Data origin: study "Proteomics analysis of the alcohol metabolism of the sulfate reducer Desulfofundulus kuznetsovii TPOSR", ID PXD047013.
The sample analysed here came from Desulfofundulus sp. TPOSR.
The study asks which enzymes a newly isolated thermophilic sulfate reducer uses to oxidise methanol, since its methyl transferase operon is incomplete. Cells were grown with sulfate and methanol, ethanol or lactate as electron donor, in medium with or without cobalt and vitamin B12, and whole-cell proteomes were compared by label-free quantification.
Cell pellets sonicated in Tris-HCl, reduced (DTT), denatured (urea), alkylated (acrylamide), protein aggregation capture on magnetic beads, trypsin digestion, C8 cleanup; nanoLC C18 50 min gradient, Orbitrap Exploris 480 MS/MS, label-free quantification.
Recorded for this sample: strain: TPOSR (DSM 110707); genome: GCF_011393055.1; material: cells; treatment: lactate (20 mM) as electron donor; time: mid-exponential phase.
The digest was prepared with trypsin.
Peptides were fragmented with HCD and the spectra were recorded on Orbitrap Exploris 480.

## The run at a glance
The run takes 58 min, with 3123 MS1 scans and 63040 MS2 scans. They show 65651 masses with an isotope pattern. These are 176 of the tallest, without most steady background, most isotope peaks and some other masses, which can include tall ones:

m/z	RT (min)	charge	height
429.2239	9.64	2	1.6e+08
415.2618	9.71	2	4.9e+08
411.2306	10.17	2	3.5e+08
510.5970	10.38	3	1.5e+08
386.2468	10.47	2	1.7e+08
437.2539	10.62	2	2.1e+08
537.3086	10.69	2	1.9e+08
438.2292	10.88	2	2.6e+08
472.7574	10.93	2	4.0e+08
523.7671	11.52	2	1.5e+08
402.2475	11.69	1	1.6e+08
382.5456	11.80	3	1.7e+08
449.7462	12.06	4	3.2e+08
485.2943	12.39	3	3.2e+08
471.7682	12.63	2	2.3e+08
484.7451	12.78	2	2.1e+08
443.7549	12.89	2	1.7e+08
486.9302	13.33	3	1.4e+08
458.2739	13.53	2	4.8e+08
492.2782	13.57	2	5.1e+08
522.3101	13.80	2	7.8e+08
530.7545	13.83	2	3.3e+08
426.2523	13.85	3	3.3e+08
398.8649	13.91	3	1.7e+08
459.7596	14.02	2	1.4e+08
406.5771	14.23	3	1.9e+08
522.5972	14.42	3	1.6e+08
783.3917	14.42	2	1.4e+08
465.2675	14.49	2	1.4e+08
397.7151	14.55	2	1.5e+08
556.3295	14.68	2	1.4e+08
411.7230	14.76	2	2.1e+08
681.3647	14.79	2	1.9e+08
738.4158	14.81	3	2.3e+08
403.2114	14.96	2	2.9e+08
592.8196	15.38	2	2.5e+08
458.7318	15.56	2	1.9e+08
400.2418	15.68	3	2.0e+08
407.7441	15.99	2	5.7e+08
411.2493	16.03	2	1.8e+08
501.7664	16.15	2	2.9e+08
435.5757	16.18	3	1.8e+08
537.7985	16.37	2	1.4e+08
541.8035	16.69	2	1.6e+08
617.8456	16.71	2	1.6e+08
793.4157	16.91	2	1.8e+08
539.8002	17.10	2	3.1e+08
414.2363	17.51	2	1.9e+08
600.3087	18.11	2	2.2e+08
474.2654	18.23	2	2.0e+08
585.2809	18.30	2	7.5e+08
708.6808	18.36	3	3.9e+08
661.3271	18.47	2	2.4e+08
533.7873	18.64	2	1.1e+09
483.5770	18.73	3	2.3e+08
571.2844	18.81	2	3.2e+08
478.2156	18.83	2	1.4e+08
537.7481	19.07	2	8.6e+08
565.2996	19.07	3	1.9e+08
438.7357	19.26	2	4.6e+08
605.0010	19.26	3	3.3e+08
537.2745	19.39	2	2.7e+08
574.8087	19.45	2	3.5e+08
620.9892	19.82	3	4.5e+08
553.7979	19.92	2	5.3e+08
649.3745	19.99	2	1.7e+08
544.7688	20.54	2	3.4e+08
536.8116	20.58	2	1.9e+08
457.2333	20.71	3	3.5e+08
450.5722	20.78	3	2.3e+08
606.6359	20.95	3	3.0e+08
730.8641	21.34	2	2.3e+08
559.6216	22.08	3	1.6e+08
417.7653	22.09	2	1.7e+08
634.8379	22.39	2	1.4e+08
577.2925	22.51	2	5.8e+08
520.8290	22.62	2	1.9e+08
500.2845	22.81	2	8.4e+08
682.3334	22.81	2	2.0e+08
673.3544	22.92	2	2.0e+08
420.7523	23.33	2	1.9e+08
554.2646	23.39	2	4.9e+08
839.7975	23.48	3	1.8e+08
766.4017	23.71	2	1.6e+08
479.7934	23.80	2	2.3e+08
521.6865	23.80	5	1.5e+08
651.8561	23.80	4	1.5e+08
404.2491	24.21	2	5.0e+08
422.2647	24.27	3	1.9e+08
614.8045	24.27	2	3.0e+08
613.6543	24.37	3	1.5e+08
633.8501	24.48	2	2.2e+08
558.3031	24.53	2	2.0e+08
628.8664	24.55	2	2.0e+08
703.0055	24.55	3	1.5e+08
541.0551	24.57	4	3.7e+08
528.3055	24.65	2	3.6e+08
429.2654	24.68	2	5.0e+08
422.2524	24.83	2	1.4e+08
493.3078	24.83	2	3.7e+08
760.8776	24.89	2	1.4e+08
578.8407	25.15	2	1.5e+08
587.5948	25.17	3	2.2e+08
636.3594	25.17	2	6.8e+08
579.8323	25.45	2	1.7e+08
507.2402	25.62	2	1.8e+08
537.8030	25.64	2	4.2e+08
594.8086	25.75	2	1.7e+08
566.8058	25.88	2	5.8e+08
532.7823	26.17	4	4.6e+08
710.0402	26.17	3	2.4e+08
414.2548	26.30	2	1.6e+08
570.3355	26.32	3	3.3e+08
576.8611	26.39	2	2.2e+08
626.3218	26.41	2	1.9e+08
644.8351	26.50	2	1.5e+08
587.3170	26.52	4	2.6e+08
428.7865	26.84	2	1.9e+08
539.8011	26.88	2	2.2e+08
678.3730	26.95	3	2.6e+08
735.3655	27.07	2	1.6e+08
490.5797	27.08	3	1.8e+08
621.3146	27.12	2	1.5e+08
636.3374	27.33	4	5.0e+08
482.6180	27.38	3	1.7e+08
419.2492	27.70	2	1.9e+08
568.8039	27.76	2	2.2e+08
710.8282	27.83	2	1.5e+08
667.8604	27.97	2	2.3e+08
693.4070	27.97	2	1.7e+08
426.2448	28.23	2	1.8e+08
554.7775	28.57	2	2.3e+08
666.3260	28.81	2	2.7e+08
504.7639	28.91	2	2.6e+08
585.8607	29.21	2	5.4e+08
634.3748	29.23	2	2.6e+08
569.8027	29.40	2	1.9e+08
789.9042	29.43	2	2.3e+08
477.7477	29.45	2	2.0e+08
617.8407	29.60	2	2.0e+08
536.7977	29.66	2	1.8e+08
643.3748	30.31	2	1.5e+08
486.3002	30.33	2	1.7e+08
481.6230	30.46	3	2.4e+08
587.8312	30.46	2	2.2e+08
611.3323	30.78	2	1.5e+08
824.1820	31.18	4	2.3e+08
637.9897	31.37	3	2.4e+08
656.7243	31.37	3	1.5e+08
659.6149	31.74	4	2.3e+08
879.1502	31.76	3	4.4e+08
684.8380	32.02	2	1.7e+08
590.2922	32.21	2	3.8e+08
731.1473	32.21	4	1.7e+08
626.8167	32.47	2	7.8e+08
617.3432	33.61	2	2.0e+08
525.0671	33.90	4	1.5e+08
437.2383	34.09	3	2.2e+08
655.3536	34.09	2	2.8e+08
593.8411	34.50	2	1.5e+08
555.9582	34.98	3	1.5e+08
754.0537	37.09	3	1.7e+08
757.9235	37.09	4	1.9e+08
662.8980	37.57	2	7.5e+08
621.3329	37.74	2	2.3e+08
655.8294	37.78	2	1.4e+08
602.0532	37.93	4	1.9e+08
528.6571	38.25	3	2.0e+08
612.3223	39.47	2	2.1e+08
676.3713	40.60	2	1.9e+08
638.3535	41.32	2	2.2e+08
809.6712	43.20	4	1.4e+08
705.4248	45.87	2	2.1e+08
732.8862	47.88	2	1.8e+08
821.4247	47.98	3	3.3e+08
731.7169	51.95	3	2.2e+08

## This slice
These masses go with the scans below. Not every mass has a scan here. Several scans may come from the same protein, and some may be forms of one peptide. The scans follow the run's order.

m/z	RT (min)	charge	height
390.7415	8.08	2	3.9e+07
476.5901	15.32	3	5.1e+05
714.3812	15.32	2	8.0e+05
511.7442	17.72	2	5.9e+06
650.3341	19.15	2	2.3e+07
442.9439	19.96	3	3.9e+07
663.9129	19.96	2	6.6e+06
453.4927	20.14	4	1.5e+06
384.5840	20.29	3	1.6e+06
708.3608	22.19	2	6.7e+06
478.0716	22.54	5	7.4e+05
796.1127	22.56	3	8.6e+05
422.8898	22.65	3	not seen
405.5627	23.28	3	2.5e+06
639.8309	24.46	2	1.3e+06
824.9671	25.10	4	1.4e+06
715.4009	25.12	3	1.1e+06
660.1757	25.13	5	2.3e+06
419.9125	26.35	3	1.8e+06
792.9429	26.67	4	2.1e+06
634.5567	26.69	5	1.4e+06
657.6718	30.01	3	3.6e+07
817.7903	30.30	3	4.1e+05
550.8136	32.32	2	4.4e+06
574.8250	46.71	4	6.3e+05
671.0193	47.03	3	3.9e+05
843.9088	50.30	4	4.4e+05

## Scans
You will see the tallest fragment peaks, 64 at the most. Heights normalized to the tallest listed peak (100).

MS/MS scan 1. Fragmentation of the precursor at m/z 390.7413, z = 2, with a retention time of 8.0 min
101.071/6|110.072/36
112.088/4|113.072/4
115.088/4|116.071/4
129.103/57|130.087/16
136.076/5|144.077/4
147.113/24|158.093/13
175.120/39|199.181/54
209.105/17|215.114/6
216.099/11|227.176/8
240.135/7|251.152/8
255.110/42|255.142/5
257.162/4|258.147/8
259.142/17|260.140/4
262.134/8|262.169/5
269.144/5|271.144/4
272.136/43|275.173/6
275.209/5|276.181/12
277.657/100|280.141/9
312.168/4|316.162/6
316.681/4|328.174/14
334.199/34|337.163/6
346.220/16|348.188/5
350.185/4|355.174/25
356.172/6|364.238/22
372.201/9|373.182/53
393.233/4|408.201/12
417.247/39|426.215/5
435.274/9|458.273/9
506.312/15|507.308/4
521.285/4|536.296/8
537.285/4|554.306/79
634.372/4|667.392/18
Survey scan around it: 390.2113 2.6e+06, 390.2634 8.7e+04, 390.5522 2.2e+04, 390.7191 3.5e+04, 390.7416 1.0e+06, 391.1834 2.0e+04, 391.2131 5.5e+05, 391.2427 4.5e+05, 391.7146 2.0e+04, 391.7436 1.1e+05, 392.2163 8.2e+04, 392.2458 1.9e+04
ID: LLHAAQK
Estimated confidence: 0.99
Matched peaks: {"277.657": "y5²⁺", "554.306": "y5", "129.103": "y1-H2O", "199.181": "a2", "417.247": "y4", "110.072": "imm H", "334.199": "y6²⁺", "147.113": "y1", "364.238": "b3", "667.392": "y6", "209.105": "internal HA", "130.087": "y1-NH3", "506.312": "b5", "408.201": "internal HAAQ", "280.141": "internal HAA", "435.274": "b4", "227.176": "b2", "258.147": "y2-NH3", "251.152": "internal LH", "275.173": "y2", "101.071": "imm Q", "269.144": "y5-NH3²⁺", "271.144": "internal AAQ", "257.162": "y2-H2O", "537.285": "y5-NH3", "634.372": "b6"}

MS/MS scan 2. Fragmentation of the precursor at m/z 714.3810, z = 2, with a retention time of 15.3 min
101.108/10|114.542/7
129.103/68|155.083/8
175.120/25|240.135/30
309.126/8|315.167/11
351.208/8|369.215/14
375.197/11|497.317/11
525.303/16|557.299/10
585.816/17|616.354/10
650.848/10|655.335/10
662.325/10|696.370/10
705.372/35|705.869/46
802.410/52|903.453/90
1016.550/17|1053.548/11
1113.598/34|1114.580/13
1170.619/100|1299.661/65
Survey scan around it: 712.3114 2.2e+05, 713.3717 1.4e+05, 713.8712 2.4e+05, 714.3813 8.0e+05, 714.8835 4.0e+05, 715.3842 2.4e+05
ID: KEGPITGEQIAER
Estimated confidence: 0.99
Matched peaks: {"1170.619": "y11", "903.453": "y8", "1299.661": "y12", "802.410": "y7", "705.869": "prec-NH3²⁺", "705.372": "prec-H2O²⁺", "1113.598": "y10", "240.135": "b2-H2O", "175.120": "y1", "585.816": "y11²⁺", "1016.550": "y9", "525.303": "b5", "369.215": "internal GPIT", "1053.548": "b10", "315.167": "b3", "375.197": "y3", "101.108": "a1", "616.354": "y5", "557.299": "y10²⁺", "155.083": "internal GP"}

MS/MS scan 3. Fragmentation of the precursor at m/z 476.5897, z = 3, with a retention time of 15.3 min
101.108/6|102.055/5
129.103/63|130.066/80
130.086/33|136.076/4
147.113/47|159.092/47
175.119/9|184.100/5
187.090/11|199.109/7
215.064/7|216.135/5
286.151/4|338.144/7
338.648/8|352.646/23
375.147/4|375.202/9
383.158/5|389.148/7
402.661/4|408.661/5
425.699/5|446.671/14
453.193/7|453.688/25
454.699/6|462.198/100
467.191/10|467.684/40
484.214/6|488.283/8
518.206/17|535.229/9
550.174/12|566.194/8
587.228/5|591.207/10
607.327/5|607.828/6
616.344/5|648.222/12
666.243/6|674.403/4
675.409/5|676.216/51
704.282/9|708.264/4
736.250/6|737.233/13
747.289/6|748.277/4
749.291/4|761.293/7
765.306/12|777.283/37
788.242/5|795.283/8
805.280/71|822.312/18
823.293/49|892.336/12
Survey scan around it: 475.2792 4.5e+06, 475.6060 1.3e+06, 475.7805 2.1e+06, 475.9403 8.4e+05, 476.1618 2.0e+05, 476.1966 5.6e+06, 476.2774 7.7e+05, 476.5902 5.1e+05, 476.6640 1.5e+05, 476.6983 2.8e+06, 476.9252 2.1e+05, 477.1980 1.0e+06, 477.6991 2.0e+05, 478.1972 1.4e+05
ID: unknown

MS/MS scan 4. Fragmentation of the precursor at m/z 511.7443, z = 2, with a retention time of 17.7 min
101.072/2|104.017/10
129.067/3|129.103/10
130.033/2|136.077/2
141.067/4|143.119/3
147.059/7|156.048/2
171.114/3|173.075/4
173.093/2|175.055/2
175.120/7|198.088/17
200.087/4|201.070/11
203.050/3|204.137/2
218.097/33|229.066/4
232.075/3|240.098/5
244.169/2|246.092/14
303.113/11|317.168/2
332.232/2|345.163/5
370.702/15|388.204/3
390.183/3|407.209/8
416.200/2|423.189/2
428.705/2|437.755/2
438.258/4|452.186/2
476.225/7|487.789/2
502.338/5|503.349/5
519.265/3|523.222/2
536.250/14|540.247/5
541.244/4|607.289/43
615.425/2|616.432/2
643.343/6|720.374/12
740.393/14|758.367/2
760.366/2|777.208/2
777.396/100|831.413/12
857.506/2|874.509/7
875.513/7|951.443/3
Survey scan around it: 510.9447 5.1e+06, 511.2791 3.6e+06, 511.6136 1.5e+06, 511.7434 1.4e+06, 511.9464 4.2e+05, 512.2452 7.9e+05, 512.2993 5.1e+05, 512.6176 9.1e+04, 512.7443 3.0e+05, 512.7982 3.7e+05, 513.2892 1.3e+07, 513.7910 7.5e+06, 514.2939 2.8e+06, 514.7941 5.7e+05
ID: AC(pam)GLAETMR
Estimated confidence: 0.99
Matched peaks: {"777.396": "y7", "607.289": "y5", "218.097": "a2", "246.092": "b2", "536.250": "y4", "720.374": "y6", "303.113": "b3", "407.209": "y3", "175.120": "y1", "476.225": "y8²⁺", "345.163": "internal C(pam)GL", "171.114": "internal GL", "143.119": "internal GL-CO", "390.183": "y3-NH3", "388.204": "a4", "951.443": "y8", "232.075": "internal C(pam)G", "760.366": "y7-NH3", "416.200": "b4"}

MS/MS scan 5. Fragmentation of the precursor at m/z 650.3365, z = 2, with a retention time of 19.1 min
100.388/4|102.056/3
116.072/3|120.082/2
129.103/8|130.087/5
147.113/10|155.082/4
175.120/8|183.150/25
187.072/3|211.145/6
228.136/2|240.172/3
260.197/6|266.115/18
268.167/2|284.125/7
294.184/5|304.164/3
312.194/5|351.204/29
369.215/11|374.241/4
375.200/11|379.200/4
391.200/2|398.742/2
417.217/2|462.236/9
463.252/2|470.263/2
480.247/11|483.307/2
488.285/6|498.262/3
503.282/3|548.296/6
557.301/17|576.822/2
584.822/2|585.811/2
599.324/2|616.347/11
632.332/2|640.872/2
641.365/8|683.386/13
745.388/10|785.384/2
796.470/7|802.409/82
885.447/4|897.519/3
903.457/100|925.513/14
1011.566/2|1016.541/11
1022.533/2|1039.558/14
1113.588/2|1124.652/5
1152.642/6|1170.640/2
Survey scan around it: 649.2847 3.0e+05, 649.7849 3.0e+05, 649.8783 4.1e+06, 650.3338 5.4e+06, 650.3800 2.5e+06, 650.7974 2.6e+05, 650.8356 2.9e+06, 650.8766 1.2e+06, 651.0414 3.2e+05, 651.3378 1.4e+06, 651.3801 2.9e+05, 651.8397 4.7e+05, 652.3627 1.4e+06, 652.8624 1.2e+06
Against scan 2, the neutral mass is about 128.09 Da lighter. Shared peaks include scan 2's y3, y5, y7, y8, y9, y10, y10²⁺ and y11²⁺. Shifted by that mass: that scan's b3 to 187.072 (b2 here).
ID: EGPITGEQIAER
Estimated confidence: 0.99
Matched peaks: {"903.457": "y8", "802.409": "y7", "183.150": "internal PI-CO", "266.115": "b3-H2O", "557.301": "y10²⁺", "616.347": "y5", "480.247": "b5-H2O", "375.200": "y3", "1016.541": "y9", "369.215": "internal GPIT", "745.388": "y6", "175.120": "y1", "284.125": "b3", "488.285": "y4", "548.296": "y10-H2O²⁺", "211.145": "internal PI", "294.184": "internal PIT-H2O", "312.194": "internal PIT", "885.447": "y8-H2O", "379.200": "b4-H2O", "155.082": "internal GP", "304.164": "y2", "498.262": "b5", "187.072": "b2", "102.056": "a1", "585.811": "y11²⁺", "1113.588": "y10", "268.167": "internal GPI", "470.263": "a5", "785.384": "y7-NH3"}
Probably mixed in: RVVQAEIENLK [z=2] - y1 147.113, y2 260.197, y3 374.241, b4 483.307, y4 503.282, b6 683.386, b7 796.470, b8 925.513, b9 1039.558, b10 1152.642

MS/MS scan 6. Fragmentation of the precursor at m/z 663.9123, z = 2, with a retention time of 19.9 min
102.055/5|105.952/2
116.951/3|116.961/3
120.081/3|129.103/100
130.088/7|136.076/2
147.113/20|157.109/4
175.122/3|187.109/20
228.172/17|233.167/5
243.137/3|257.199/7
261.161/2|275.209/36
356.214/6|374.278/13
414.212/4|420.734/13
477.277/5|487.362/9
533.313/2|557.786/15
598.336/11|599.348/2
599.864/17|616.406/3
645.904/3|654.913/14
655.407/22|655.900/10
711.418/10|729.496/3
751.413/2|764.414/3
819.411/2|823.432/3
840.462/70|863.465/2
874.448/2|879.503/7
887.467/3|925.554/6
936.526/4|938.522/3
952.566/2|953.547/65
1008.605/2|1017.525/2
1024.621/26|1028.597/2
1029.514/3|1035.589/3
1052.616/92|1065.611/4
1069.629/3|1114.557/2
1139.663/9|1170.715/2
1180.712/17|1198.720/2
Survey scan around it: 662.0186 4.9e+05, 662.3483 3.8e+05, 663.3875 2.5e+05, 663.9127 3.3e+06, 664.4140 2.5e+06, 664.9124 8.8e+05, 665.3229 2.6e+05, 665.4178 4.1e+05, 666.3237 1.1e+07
ID: RQEAILEIVKK
Estimated confidence: 0.99
Matched peaks: {"129.103": "y1-H2O", "1052.616": "b9", "840.462": "b7", "953.547": "b8", "275.209": "y2", "1024.621": "a9", "147.113": "y1", "1180.712": "b10", "228.172": "internal VK", "654.913": "prec-H2O²⁺", "420.734": "b7²⁺", "374.278": "y3", "598.336": "b5", "711.418": "b6", "487.362": "y4", "257.199": "y2-H2O", "130.088": "y1-NH3", "925.554": "a8", "356.214": "b6²⁺", "102.055": "imm E", "477.277": "b8²⁺", "414.212": "b3", "936.526": "b8-NH3", "616.406": "y5", "243.137": "internal LE", "823.432": "b7-NH3", "1035.589": "b9-NH3", "729.496": "y6", "1170.715": "y10"}

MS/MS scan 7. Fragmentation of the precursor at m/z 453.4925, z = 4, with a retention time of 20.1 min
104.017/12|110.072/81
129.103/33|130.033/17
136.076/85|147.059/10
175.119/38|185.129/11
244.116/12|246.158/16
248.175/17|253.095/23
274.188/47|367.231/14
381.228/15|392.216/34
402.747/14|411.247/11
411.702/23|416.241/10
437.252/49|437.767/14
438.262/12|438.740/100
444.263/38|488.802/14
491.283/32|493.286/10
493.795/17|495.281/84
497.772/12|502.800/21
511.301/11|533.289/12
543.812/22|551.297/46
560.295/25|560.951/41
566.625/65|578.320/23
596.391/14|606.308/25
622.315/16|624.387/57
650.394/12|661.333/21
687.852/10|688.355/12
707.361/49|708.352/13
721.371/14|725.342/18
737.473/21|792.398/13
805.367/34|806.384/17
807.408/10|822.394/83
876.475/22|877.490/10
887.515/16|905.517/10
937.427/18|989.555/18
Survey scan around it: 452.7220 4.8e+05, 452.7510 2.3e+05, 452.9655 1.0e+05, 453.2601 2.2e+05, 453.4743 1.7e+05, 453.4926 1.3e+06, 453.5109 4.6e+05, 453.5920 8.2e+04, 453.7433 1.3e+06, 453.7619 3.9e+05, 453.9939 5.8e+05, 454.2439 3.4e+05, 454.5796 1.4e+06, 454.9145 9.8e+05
ID: LGRPVTLHDPC(pam)NYVR
Estimated confidence: 0.99
Matched peaks: {"136.076": "imm Y", "495.281": "b9²⁺", "822.394": "y6", "110.072": "imm H", "566.625": "y14³⁺", "624.387": "b6", "437.252": "y3", "274.188": "y2", "551.297": "y4", "175.119": "y1", "805.367": "y6-NH3", "253.095": "internal HD", "411.702": "y6²⁺", "543.812": "b10²⁺", "737.473": "b7", "989.555": "b9", "937.427": "y7", "725.342": "y5", "622.315": "b11-NH3²⁺", "437.767": "b8²⁺", "596.391": "a6", "533.289": "y4-H2O", "688.355": "b12²⁺ 13C", "687.852": "b12²⁺"}

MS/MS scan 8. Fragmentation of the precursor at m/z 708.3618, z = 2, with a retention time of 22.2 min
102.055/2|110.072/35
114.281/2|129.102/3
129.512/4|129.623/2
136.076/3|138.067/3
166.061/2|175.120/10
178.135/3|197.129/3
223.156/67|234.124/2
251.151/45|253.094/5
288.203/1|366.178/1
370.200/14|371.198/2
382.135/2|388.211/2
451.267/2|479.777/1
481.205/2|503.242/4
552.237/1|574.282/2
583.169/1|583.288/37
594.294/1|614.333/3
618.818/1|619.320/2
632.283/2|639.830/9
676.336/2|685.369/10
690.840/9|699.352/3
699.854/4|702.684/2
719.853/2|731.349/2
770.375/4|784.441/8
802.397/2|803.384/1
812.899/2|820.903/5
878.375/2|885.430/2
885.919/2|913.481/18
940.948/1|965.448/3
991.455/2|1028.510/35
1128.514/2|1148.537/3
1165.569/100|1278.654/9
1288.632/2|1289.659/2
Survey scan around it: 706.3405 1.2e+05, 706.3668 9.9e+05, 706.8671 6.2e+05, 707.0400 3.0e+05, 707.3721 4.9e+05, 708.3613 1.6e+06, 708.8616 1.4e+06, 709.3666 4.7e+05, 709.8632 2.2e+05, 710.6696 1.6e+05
ID: HIHDEVAYYIR
Estimated confidence: 0.75
Next best: HLHDEVAYYIR, probability 0.25
These differ only by I and L, which have the same mass.
Matched peaks (first sequence): {"1165.569": "y9", "223.156": "a2", "251.151": "b2", "583.288": "y9²⁺", "110.072": "imm H", "1028.510": "y8", "913.481": "y7", "370.200": "b3-H2O", "685.369": "y5", "175.120": "y1", "1278.654": "y10", "639.830": "y10²⁺", "784.441": "y6", "253.094": "internal HD", "503.242": "b4", "699.854": "prec-NH3²⁺", "699.352": "prec-H2O²⁺", "1148.537": "y9-NH3", "614.333": "y4", "136.076": "imm Y", "965.448": "b8", "451.267": "y3", "102.055": "imm E", "632.283": "b5", "382.135": "internal HDE", "574.282": "y9-H2O²⁺", "388.211": "b3", "481.205": "internal HDEV", "731.349": "b6", "1128.514": "b9", "288.203": "y2", "366.178": "b6²⁺"}

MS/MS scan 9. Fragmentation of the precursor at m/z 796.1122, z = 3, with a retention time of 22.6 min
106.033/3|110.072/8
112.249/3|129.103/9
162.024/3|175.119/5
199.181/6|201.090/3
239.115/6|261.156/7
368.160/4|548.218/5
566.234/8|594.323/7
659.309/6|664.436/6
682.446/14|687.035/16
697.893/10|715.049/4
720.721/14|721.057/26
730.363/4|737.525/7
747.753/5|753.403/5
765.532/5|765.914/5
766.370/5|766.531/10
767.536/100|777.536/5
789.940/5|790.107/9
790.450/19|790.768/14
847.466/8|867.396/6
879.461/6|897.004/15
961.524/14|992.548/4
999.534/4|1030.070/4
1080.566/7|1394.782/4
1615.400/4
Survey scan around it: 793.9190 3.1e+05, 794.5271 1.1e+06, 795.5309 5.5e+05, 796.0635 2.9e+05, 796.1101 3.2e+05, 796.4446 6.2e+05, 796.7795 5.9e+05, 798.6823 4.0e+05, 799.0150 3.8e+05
ID: LITHEVDALPVVRPVEGGDKNK
Estimated confidence: 0.90
Matched peaks: {"721.057": "y20³⁺ 13C", "687.035": "y19³⁺", "897.004": "y17²⁺", "720.721": "y20³⁺", "961.524": "y18²⁺", "697.893": "y13²⁺", "790.107": "prec-H2O³⁺", "129.103": "y1-H2O", "110.072": "imm H", "847.466": "y16²⁺", "594.323": "b5", "261.156": "y2", "1080.566": "y20²⁺", "199.181": "a2", "879.461": "b8", "1394.782": "y13", "999.534": "b19²⁺", "992.548": "b9", "368.160": "internal THE"}

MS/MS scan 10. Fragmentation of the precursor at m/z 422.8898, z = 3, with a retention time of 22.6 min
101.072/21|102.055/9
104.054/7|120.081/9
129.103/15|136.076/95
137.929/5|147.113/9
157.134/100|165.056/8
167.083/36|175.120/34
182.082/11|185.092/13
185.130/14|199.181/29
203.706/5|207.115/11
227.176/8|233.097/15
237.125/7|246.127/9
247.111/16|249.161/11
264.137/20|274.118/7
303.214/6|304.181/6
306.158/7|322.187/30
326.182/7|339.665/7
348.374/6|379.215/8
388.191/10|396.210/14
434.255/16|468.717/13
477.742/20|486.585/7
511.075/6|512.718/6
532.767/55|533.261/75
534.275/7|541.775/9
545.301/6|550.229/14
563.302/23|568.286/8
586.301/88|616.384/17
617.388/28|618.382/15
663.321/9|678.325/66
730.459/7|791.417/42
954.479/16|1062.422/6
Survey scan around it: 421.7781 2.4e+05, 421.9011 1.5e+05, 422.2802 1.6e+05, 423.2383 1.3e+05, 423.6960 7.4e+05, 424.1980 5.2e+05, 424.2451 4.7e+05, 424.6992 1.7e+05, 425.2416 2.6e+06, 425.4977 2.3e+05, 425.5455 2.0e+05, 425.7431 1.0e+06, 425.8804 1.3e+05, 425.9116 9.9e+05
ID: AIQYLDEMRK
Estimated confidence: 0.99
Matched peaks: {"157.134": "a2", "136.076": "imm Y", "533.261": "y8-NH3²⁺", "678.325": "y5", "532.767": "y8-H2O²⁺", "791.417": "y6", "563.302": "y4", "101.072": "imm Q", "477.742": "y7²⁺", "954.479": "y7", "434.255": "y3", "129.103": "y1-H2O", "396.210": "y6²⁺", "185.130": "b2", "147.113": "y1", "541.775": "y8²⁺", "102.055": "imm E", "104.054": "imm M", "339.665": "y5²⁺", "303.214": "y2"}

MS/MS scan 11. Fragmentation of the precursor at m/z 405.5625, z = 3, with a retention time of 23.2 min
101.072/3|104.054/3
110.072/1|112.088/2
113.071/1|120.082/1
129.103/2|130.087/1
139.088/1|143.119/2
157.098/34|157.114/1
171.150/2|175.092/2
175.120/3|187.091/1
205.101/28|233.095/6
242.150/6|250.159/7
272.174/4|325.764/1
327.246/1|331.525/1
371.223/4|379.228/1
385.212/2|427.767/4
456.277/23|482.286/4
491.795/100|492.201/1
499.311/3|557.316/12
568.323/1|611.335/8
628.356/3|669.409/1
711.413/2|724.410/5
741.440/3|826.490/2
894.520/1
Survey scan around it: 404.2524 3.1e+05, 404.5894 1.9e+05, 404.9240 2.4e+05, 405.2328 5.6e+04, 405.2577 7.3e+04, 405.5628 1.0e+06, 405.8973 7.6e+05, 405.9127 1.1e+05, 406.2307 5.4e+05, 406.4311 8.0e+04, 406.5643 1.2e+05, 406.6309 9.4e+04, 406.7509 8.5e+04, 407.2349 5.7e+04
ID: TMAGLLEARPR
Estimated confidence: 0.99
Matched peaks: {"491.795": "y9²⁺", "205.101": "a2", "456.277": "y8²⁺", "557.316": "y10²⁺", "611.335": "y5-NH3", "250.159": "y4²⁺", "233.095": "b2", "242.150": "internal AGL", "724.410": "y6-NH3", "482.286": "y4-NH3", "427.767": "y7²⁺", "272.174": "y2", "371.223": "y6²⁺", "175.120": "y1", "628.356": "y5", "499.311": "y4", "104.054": "imm M", "741.440": "y6", "112.088": "imm R-NH3", "894.520": "y8-NH3"}

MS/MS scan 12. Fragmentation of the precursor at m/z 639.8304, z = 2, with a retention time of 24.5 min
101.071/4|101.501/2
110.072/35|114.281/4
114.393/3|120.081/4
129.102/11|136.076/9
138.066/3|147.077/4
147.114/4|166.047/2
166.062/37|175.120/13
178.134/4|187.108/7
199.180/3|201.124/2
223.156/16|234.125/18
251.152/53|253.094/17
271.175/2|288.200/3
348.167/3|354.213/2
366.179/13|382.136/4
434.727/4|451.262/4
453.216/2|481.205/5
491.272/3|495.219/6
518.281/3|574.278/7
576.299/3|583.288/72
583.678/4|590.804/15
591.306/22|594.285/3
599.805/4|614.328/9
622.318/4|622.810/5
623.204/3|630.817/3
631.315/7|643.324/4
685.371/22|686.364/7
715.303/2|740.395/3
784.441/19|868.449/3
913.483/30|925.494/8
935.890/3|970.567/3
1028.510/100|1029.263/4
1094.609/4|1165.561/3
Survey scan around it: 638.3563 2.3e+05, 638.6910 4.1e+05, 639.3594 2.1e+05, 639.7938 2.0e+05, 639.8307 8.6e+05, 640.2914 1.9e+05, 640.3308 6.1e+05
ID: IHDEVAYYIR
Estimated confidence: 0.75
Next best: LHDEVAYYIR, probability 0.25
These differ only by I and L, which have the same mass.
Matched peaks (first sequence): {"1028.510": "y8", "583.288": "y9²⁺", "251.152": "b2", "110.072": "imm H", "913.483": "y7", "685.371": "y5", "784.441": "y6", "253.094": "internal HD", "223.156": "a2", "175.120": "y1", "366.179": "b3", "136.076": "imm Y", "614.328": "y4", "631.315": "prec-NH3²⁺", "574.278": "y9-H2O²⁺", "495.219": "b4", "481.205": "internal HDEV", "382.136": "internal HDE", "451.262": "y3", "594.285": "b5", "1165.561": "y9", "288.200": "y2", "348.167": "b3-H2O", "630.817": "prec-H2O²⁺", "271.175": "y2-NH3"}

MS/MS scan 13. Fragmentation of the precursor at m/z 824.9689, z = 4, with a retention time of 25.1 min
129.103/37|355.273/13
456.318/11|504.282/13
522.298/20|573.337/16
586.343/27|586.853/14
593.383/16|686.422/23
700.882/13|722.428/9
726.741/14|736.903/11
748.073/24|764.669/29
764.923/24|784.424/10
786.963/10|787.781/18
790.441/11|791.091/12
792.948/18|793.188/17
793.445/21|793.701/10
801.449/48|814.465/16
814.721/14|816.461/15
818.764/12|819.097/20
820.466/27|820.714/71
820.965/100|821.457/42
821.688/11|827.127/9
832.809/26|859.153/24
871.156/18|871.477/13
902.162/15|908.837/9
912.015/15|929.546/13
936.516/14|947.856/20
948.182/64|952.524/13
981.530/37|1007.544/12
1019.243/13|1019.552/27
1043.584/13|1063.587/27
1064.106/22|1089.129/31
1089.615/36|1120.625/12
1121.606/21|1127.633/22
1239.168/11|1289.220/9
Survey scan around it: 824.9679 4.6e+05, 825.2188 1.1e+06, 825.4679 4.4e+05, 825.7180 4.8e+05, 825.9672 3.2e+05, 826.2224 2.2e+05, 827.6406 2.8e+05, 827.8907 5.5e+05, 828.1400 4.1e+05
ID: KLITHEVDALPVVRPVEGGDKNKDLEVIGR
Estimated confidence: 0.90
Matched peaks: {"820.965": "prec-NH3⁴⁺ 13C", "820.714": "prec-NH3⁴⁺", "948.182": "y26³⁺ 13C", "801.449": "y7", "981.530": "y27³⁺", "764.669": "y28⁴⁺", "1063.587": "b20²⁺", "820.466": "prec-H2O⁴⁺", "586.343": "y10²⁺", "832.809": "b23³⁺", "859.153": "y24³⁺", "764.923": "y28⁴⁺ 13C", "686.422": "y6", "1127.633": "b21²⁺", "947.856": "y26³⁺", "522.298": "y9²⁺", "792.948": "y29⁴⁺", "787.781": "y22³⁺", "871.156": "b24³⁺", "593.383": "b5", "573.337": "y5", "902.162": "y25³⁺", "936.516": "b8", "355.273": "b3", "700.882": "y13²⁺", "504.282": "b9²⁺", "929.546": "y8", "1043.584": "y9", "1007.544": "b9", "1120.625": "b10", "456.318": "b4", "784.424": "y7-NH3", "722.428": "b6", "908.837": "b25³⁺"}

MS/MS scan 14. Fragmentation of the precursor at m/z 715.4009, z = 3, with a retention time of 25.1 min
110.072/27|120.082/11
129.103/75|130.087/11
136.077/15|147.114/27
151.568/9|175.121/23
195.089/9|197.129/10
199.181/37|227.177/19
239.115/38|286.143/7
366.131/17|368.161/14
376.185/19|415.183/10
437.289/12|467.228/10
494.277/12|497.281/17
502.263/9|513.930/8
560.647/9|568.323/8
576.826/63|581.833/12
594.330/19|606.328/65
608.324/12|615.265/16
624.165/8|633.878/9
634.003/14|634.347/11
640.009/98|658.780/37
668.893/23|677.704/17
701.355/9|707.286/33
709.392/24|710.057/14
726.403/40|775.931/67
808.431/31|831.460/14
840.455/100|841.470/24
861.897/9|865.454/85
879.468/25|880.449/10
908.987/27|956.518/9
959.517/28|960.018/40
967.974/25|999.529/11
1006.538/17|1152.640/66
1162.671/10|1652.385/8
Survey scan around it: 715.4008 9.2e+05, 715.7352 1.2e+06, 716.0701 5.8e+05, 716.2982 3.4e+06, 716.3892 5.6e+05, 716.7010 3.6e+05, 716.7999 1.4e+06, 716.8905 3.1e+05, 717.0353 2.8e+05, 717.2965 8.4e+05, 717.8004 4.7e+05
Against scan 9, the neutral mass is about 242.13 Da lighter. Recurring here: scan 9's b5, b8 and b19²⁺. Shifted by that mass, divided by the ion's charge: that scan's y13 to 1152.640 (y11 here), y13²⁺ to 576.826 (y11²⁺ here), y16²⁺ to 726.403 (y14²⁺ here), y17²⁺ to 775.931 (y15²⁺ here), y18²⁺ to 840.455 (y16²⁺ here).
ID: LITHEVDALPVVRPVEGGDK
Estimated confidence: 0.99
Matched peaks: {"840.455": "y16²⁺", "640.009": "y18³⁺", "129.103": "y1-H2O", "775.931": "y15²⁺", "1152.640": "y11", "606.328": "y17³⁺", "576.826": "y11²⁺", "726.403": "y14²⁺", "960.018": "y18²⁺ 13C", "239.115": "internal TH", "199.181": "a2", "808.431": "b7", "959.517": "y18²⁺", "110.072": "imm H", "147.114": "y1", "908.987": "y17²⁺", "879.468": "b8", "709.392": "prec-H2O³⁺", "668.893": "y13²⁺", "376.185": "y4", "594.330": "b5", "227.177": "b2", "677.704": "y19³⁺", "368.161": "internal THE", "831.460": "y16-H2O²⁺", "130.087": "y1-NH3", "999.529": "b19²⁺", "197.129": "internal PV", "415.183": "internal EVDA", "467.228": "internal THEV", "956.518": "y9", "701.355": "y7", "568.323": "y11-NH3²⁺", "286.143": "internal VDA"}

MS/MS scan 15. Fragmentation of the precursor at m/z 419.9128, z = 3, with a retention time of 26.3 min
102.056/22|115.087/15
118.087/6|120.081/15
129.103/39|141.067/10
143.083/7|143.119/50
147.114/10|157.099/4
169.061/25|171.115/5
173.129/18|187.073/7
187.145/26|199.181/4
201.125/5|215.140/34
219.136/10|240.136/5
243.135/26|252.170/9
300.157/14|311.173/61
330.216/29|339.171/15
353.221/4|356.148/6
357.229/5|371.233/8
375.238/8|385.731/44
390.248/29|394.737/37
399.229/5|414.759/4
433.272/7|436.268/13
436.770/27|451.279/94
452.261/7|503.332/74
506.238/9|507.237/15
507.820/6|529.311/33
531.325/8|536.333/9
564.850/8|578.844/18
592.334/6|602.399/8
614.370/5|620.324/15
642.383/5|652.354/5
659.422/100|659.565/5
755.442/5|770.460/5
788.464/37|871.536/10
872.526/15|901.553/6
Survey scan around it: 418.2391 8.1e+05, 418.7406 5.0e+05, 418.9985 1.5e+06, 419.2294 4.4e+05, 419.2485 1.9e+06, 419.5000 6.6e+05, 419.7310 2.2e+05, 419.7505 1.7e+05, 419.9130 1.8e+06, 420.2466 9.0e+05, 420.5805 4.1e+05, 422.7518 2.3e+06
ID: EGGILEGVISRK
Estimated confidence: 0.99
Matched peaks: {"659.422": "y6", "451.279": "y8²⁺", "503.332": "y4", "143.119": "internal GI-CO", "385.731": "y7-H2O²⁺", "129.103": "y1-H2O", "394.737": "y7²⁺", "788.464": "y7", "215.140": "internal LE-CO", "330.216": "y6²⁺", "390.248": "y3", "243.135": "internal LE", "169.061": "b2-H2O", "102.056": "a1", "173.129": "internal IS-CO", "339.171": "b4-H2O", "300.157": "internal LEG", "147.114": "y1", "252.170": "y4²⁺", "536.333": "y10²⁺", "602.399": "y5", "564.850": "y11²⁺", "187.073": "b2", "507.820": "y9²⁺", "901.553": "y8", "171.115": "internal GI", "770.460": "y7-H2O", "357.229": "internal ISR", "201.125": "internal IS", "157.099": "internal GV"}

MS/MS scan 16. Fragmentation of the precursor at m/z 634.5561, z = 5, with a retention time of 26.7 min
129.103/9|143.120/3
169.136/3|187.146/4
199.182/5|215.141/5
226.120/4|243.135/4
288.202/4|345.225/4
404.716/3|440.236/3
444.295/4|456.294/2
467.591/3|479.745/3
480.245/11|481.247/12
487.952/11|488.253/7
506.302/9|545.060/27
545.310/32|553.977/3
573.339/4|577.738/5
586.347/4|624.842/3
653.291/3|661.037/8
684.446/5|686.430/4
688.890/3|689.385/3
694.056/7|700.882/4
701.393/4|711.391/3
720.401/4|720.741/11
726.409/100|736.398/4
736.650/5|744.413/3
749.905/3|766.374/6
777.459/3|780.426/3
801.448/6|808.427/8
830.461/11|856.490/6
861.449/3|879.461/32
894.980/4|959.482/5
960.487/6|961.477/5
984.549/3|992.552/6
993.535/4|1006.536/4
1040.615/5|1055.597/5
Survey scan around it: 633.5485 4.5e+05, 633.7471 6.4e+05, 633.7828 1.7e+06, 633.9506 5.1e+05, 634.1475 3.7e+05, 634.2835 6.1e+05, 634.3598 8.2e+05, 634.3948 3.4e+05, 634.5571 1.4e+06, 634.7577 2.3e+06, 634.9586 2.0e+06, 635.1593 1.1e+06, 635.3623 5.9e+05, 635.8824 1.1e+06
Against scan 13, this peptide measures about 128.10 Da lighter. Recurring here: that scan's y5, y6, y7, y10²⁺ and y13²⁺. Shifted by that mass, divided by the ion's charge: that scan's b8 to 808.427 (b7 here), b9 to 879.461 (b8 here), b9²⁺ to 440.236 (b8²⁺ here).
ID: LITHEVDALPVVRPVEGGDKNKDLEVIGR
Estimated confidence: 0.90
Matched peaks: {"726.409": "y20³⁺", "879.461": "b8", "545.310": "b10²⁺", "481.247": "internal ITHE", "808.427": "b7", "661.037": "y18³⁺", "694.056": "y19³⁺", "992.552": "b9", "801.448": "y7", "215.141": "internal IT", "199.182": "a2", "444.295": "y4", "686.430": "y6", "243.135": "internal LE", "573.339": "y5", "345.225": "y3", "586.347": "y10²⁺", "700.882": "y13²⁺", "187.146": "internal IT-CO", "780.426": "a7", "440.236": "b8²⁺", "404.716": "b7²⁺", "467.591": "y13³⁺", "861.449": "b8-H2O"}

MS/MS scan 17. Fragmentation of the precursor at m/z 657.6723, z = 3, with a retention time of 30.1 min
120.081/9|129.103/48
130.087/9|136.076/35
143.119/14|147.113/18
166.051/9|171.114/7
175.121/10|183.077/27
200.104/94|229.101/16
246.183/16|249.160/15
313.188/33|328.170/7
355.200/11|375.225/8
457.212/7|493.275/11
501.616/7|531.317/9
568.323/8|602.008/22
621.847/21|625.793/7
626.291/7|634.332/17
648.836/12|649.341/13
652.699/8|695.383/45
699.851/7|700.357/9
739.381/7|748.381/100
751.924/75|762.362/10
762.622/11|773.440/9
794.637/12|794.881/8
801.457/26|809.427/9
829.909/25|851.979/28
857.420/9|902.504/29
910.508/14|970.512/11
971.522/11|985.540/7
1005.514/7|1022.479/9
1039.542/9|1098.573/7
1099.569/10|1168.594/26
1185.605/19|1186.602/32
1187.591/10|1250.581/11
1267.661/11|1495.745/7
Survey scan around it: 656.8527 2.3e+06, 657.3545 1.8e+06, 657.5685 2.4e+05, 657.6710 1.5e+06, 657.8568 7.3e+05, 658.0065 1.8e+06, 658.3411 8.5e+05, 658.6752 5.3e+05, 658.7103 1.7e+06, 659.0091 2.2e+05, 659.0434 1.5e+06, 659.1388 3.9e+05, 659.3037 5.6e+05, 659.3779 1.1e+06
ID: AQLYPMVEEHELGVEVK
Estimated confidence: 0.99
Matched peaks: {"748.381": "y13²⁺", "200.104": "b2", "129.103": "y1-H2O", "136.076": "imm Y", "313.188": "b3", "183.077": "b2-NH3", "1168.594": "y10", "829.909": "y14²⁺", "147.113": "y1", "634.332": "y11²⁺", "229.101": "internal PM", "246.183": "y2", "910.508": "y8", "143.119": "internal LG-CO", "1267.661": "y11", "1039.542": "y9", "700.357": "y12²⁺ 13C", "130.087": "y1-NH3", "773.440": "y7", "531.317": "y5", "375.225": "y3", "1495.745": "y13", "739.381": "y13-H2O²⁺", "699.851": "y12²⁺", "171.114": "internal LG", "328.170": "internal PMV", "457.212": "internal PMVE"}

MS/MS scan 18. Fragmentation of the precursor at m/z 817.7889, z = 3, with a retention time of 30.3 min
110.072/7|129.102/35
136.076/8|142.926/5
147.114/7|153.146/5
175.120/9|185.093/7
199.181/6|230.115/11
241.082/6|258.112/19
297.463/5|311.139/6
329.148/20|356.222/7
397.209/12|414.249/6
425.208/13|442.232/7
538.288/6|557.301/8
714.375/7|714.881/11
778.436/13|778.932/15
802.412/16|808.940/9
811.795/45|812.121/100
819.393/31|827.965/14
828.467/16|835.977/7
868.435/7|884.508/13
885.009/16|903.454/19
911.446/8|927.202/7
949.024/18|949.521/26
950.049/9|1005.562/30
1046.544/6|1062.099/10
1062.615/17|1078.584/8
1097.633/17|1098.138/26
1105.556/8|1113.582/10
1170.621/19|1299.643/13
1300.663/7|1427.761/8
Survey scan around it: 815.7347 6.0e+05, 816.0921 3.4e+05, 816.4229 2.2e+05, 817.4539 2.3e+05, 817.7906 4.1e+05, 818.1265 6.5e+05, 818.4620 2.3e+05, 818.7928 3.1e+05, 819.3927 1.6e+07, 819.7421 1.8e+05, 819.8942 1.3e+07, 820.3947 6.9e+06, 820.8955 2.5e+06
Compared with scan 2, the neutral mass is about 1023.60 Da heavier. Shared peaks include that scan's y1, y7, y8, y10, y10²⁺, y11 and y12. Moved by the same mass, divided by the ion's charge: that scan's y11²⁺ to 1097.633 (y20²⁺ here).
ID: QEAILEIVKKEGPITGEQIAER
Estimated confidence: 0.99
Matched peaks: {"812.121": "prec-NH3³⁺", "811.795": "prec-H2O³⁺", "1005.562": "y18²⁺", "1098.138": "y20²⁺ 13C", "949.521": "y17²⁺ 13C", "329.148": "b3", "258.112": "b2", "903.454": "y8", "1170.621": "y11", "949.024": "y17²⁺", "1097.633": "y20²⁺", "885.009": "y16²⁺ 13C", "828.467": "y15²⁺ 13C", "802.412": "y7", "778.932": "y14²⁺ 13C", "827.965": "y15²⁺", "1299.643": "y12", "778.436": "y14²⁺", "425.208": "b4-NH3", "884.508": "y16²⁺", "397.209": "internal EGPI", "714.881": "y13²⁺ 13C", "230.115": "a2", "1062.099": "y19²⁺", "1113.582": "y10", "175.120": "y1", "557.301": "y10²⁺", "1427.761": "y13", "714.375": "y13²⁺", "442.232": "b4", "356.222": "internal ILE", "538.288": "b5-NH3", "311.139": "b3-H2O", "241.082": "b2-NH3"}

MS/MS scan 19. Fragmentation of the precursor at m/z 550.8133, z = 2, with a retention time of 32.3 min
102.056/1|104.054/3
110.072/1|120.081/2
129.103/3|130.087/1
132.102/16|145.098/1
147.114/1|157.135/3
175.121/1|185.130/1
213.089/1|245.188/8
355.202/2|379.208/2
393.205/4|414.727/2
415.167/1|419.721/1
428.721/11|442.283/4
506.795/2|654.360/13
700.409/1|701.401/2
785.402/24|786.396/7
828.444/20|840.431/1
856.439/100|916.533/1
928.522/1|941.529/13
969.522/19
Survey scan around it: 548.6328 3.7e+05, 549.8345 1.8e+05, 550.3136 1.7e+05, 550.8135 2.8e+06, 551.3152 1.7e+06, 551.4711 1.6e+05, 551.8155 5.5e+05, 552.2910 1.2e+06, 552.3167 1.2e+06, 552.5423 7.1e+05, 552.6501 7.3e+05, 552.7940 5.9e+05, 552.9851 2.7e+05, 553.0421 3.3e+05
ID: ATLRPDMAIL
Estimated confidence: 0.99
Matched peaks: {"856.439": "b8", "785.402": "b7", "828.444": "a8", "969.522": "b9", "132.102": "y1", "654.360": "b6", "941.529": "a9", "428.721": "b8²⁺", "245.188": "y2", "442.283": "b4", "393.205": "b7²⁺", "157.135": "internal AI-CO", "104.054": "imm M", "185.130": "internal AI", "415.167": "internal PDMA", "145.098": "a2", "213.089": "internal PD", "419.721": "b8-H2O²⁺"}

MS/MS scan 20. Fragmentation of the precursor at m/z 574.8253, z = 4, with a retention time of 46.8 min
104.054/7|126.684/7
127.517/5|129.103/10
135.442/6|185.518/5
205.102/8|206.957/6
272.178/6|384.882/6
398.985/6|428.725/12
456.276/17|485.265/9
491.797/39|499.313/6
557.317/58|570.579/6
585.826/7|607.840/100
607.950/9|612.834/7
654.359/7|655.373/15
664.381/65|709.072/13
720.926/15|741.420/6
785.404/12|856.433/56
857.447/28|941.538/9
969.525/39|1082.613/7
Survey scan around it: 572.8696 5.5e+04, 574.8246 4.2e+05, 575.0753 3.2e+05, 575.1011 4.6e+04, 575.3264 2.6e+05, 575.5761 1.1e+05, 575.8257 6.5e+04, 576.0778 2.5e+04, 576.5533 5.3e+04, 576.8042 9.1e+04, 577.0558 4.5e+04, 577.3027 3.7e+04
Against scan 11, this peptide measures about 1081.61 Da heavier. Recurring here: that scan's y2, y4, y8²⁺, y9²⁺ and y10²⁺.
ID: ATLRPDMAILTMAGLLEARPR
Estimated confidence: 0.90
Matched peaks: {"607.840": "y11²⁺", "664.381": "y12²⁺", "557.317": "y10²⁺", "856.433": "b8", "491.797": "y9²⁺", "969.525": "b9", "456.276": "y8²⁺", "720.926": "y13²⁺", "655.373": "y12-H2O²⁺", "785.404": "b7", "428.725": "b8²⁺", "485.265": "b9²⁺", "1082.613": "b10", "104.054": "imm M", "654.359": "b6", "499.313": "y4", "272.178": "y2"}

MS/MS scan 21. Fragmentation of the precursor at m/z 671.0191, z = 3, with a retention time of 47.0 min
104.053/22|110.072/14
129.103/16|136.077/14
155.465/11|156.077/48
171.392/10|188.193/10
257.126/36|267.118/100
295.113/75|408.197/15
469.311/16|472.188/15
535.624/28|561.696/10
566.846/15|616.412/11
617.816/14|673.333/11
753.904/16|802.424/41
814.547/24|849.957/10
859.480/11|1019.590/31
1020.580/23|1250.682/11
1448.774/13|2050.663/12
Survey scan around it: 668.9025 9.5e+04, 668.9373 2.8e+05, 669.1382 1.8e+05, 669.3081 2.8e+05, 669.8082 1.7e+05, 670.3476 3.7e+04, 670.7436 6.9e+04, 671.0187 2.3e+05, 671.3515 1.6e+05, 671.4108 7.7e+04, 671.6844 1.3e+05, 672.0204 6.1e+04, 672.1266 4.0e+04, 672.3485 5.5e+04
ID: MYLPGMADLPLRWPITH
Estimated confidence: 0.90
Matched peaks: {"267.118": "a2", "295.113": "b2", "156.077": "y1", "802.424": "y14²⁺", "257.126": "y2", "1019.590": "y8", "104.053": "imm M", "753.904": "y13²⁺", "566.846": "y9²⁺", "472.188": "internal PGMAD", "408.197": "b3", "110.072": "imm H", "136.077": "imm Y", "849.957": "y15-H2O²⁺"}

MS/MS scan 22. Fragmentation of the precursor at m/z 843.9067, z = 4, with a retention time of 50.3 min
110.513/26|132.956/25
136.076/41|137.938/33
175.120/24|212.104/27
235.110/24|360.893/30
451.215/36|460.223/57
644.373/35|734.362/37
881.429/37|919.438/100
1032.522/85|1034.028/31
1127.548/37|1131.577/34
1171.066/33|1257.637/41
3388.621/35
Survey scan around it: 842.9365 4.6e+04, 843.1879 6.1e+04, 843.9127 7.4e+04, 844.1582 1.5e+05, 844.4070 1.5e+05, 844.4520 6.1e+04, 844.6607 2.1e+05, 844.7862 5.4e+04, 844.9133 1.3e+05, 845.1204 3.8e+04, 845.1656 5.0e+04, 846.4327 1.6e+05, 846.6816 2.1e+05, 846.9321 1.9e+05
ID: none found

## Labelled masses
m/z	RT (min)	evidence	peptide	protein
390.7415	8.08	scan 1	LLHAAQK	Fe-S oxidoreductase (A0A1M6DAP5)
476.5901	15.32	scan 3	unlabelled	-
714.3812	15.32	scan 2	KEGPITGEQIAER	CBS domain-containing protein (A0A1M6A5Q1)
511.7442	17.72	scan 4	AC(pam)GLAETMR	Fe-S oxidoreductase (A0A1M6DAP5)
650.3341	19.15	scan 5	EGPITGEQIAER	CBS domain-containing protein (A0A1M6A5Q1)
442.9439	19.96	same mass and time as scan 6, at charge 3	RQEAILEIVKK	CBS domain-containing protein (A0A1M6A5Q1)
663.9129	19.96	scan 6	RQEAILEIVKK	CBS domain-containing protein (A0A1M6A5Q1)
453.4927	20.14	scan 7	LGRPVTLHDPC(pam)NYVR	Fe-S oxidoreductase (A0A1M6DAP5)
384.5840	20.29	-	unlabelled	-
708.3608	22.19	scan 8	HIHDEVAYYIR (I or L uncertain)	Fe-S oxidoreductase (A0A1M6DAP5)
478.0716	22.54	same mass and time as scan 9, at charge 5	LITHEVDALPVVRPVEGGDKNK	CBS domain-containing protein (A0A1M6A5Q1)
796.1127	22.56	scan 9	LITHEVDALPVVRPVEGGDKNK	CBS domain-containing protein (A0A1M6A5Q1)
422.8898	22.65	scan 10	AIQYLDEMRK	Fe-S oxidoreductase (A0A1M6DAP5)
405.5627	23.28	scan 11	TMAGLLEARPR	CBS domain-containing protein (A0A1M6A5Q1)
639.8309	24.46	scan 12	IHDEVAYYIR (I or L uncertain)	Fe-S oxidoreductase (A0A1M6DAP5)
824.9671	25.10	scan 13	KLITHEVDALPVVRPVEGGDKNKDLEVIGR	CBS domain-containing protein (A0A1M6A5Q1)
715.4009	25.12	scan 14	LITHEVDALPVVRPVEGGDK	CBS domain-containing protein (A0A1M6A5Q1)
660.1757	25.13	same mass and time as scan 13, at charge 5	KLITHEVDALPVVRPVEGGDKNKDLEVIGR	CBS domain-containing protein (A0A1M6A5Q1)
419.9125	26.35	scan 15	EGGILEGVISRK	CBS domain-containing protein (A0A1M6A5Q1)
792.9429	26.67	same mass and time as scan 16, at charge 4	LITHEVDALPVVRPVEGGDKNKDLEVIGR	CBS domain-containing protein (A0A1M6A5Q1)
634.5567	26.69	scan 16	LITHEVDALPVVRPVEGGDKNKDLEVIGR	CBS domain-containing protein (A0A1M6A5Q1)
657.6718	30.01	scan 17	AQLYPMVEEHELGVEVK	Fe-S oxidoreductase (A0A1M6DAP5)
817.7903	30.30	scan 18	QEAILEIVKKEGPITGEQIAER	CBS domain-containing protein (A0A1M6A5Q1)
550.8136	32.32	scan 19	ATLRPDMAIL	CBS domain-containing protein (A0A1M6A5Q1)
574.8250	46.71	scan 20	ATLRPDMAILTMAGLLEARPR	CBS domain-containing protein (A0A1M6A5Q1)
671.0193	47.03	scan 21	MYLPGMADLPLRWPITH	Fe-S oxidoreductase (A0A1M6DAP5)
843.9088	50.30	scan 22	unlabelled	-

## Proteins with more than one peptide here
- Scans 1, 4, 7, 8, 10, 12, 17 and 21: 8 peptides of Fe-S oxidoreductase (SAMN02745219_00879, A0A1M6DAP5, Desulfofundulus thermosubterraneus). These scans cover residues 35-44, 272-278, 298-324, 335-358 and 431-447 of its 460 residues.
- Scans 2, 5, 6, 9, 11, 13, 14, 15, 16, 18, 19 and 20: 12 peptides of CBS domain-containing protein (SAMN02745219_00019, A0A1M6A5Q1, Desulfofundulus thermosubterraneus). These scans cover residues 6-28, 34-54, 113-124 and 166-195 of its 212 residues.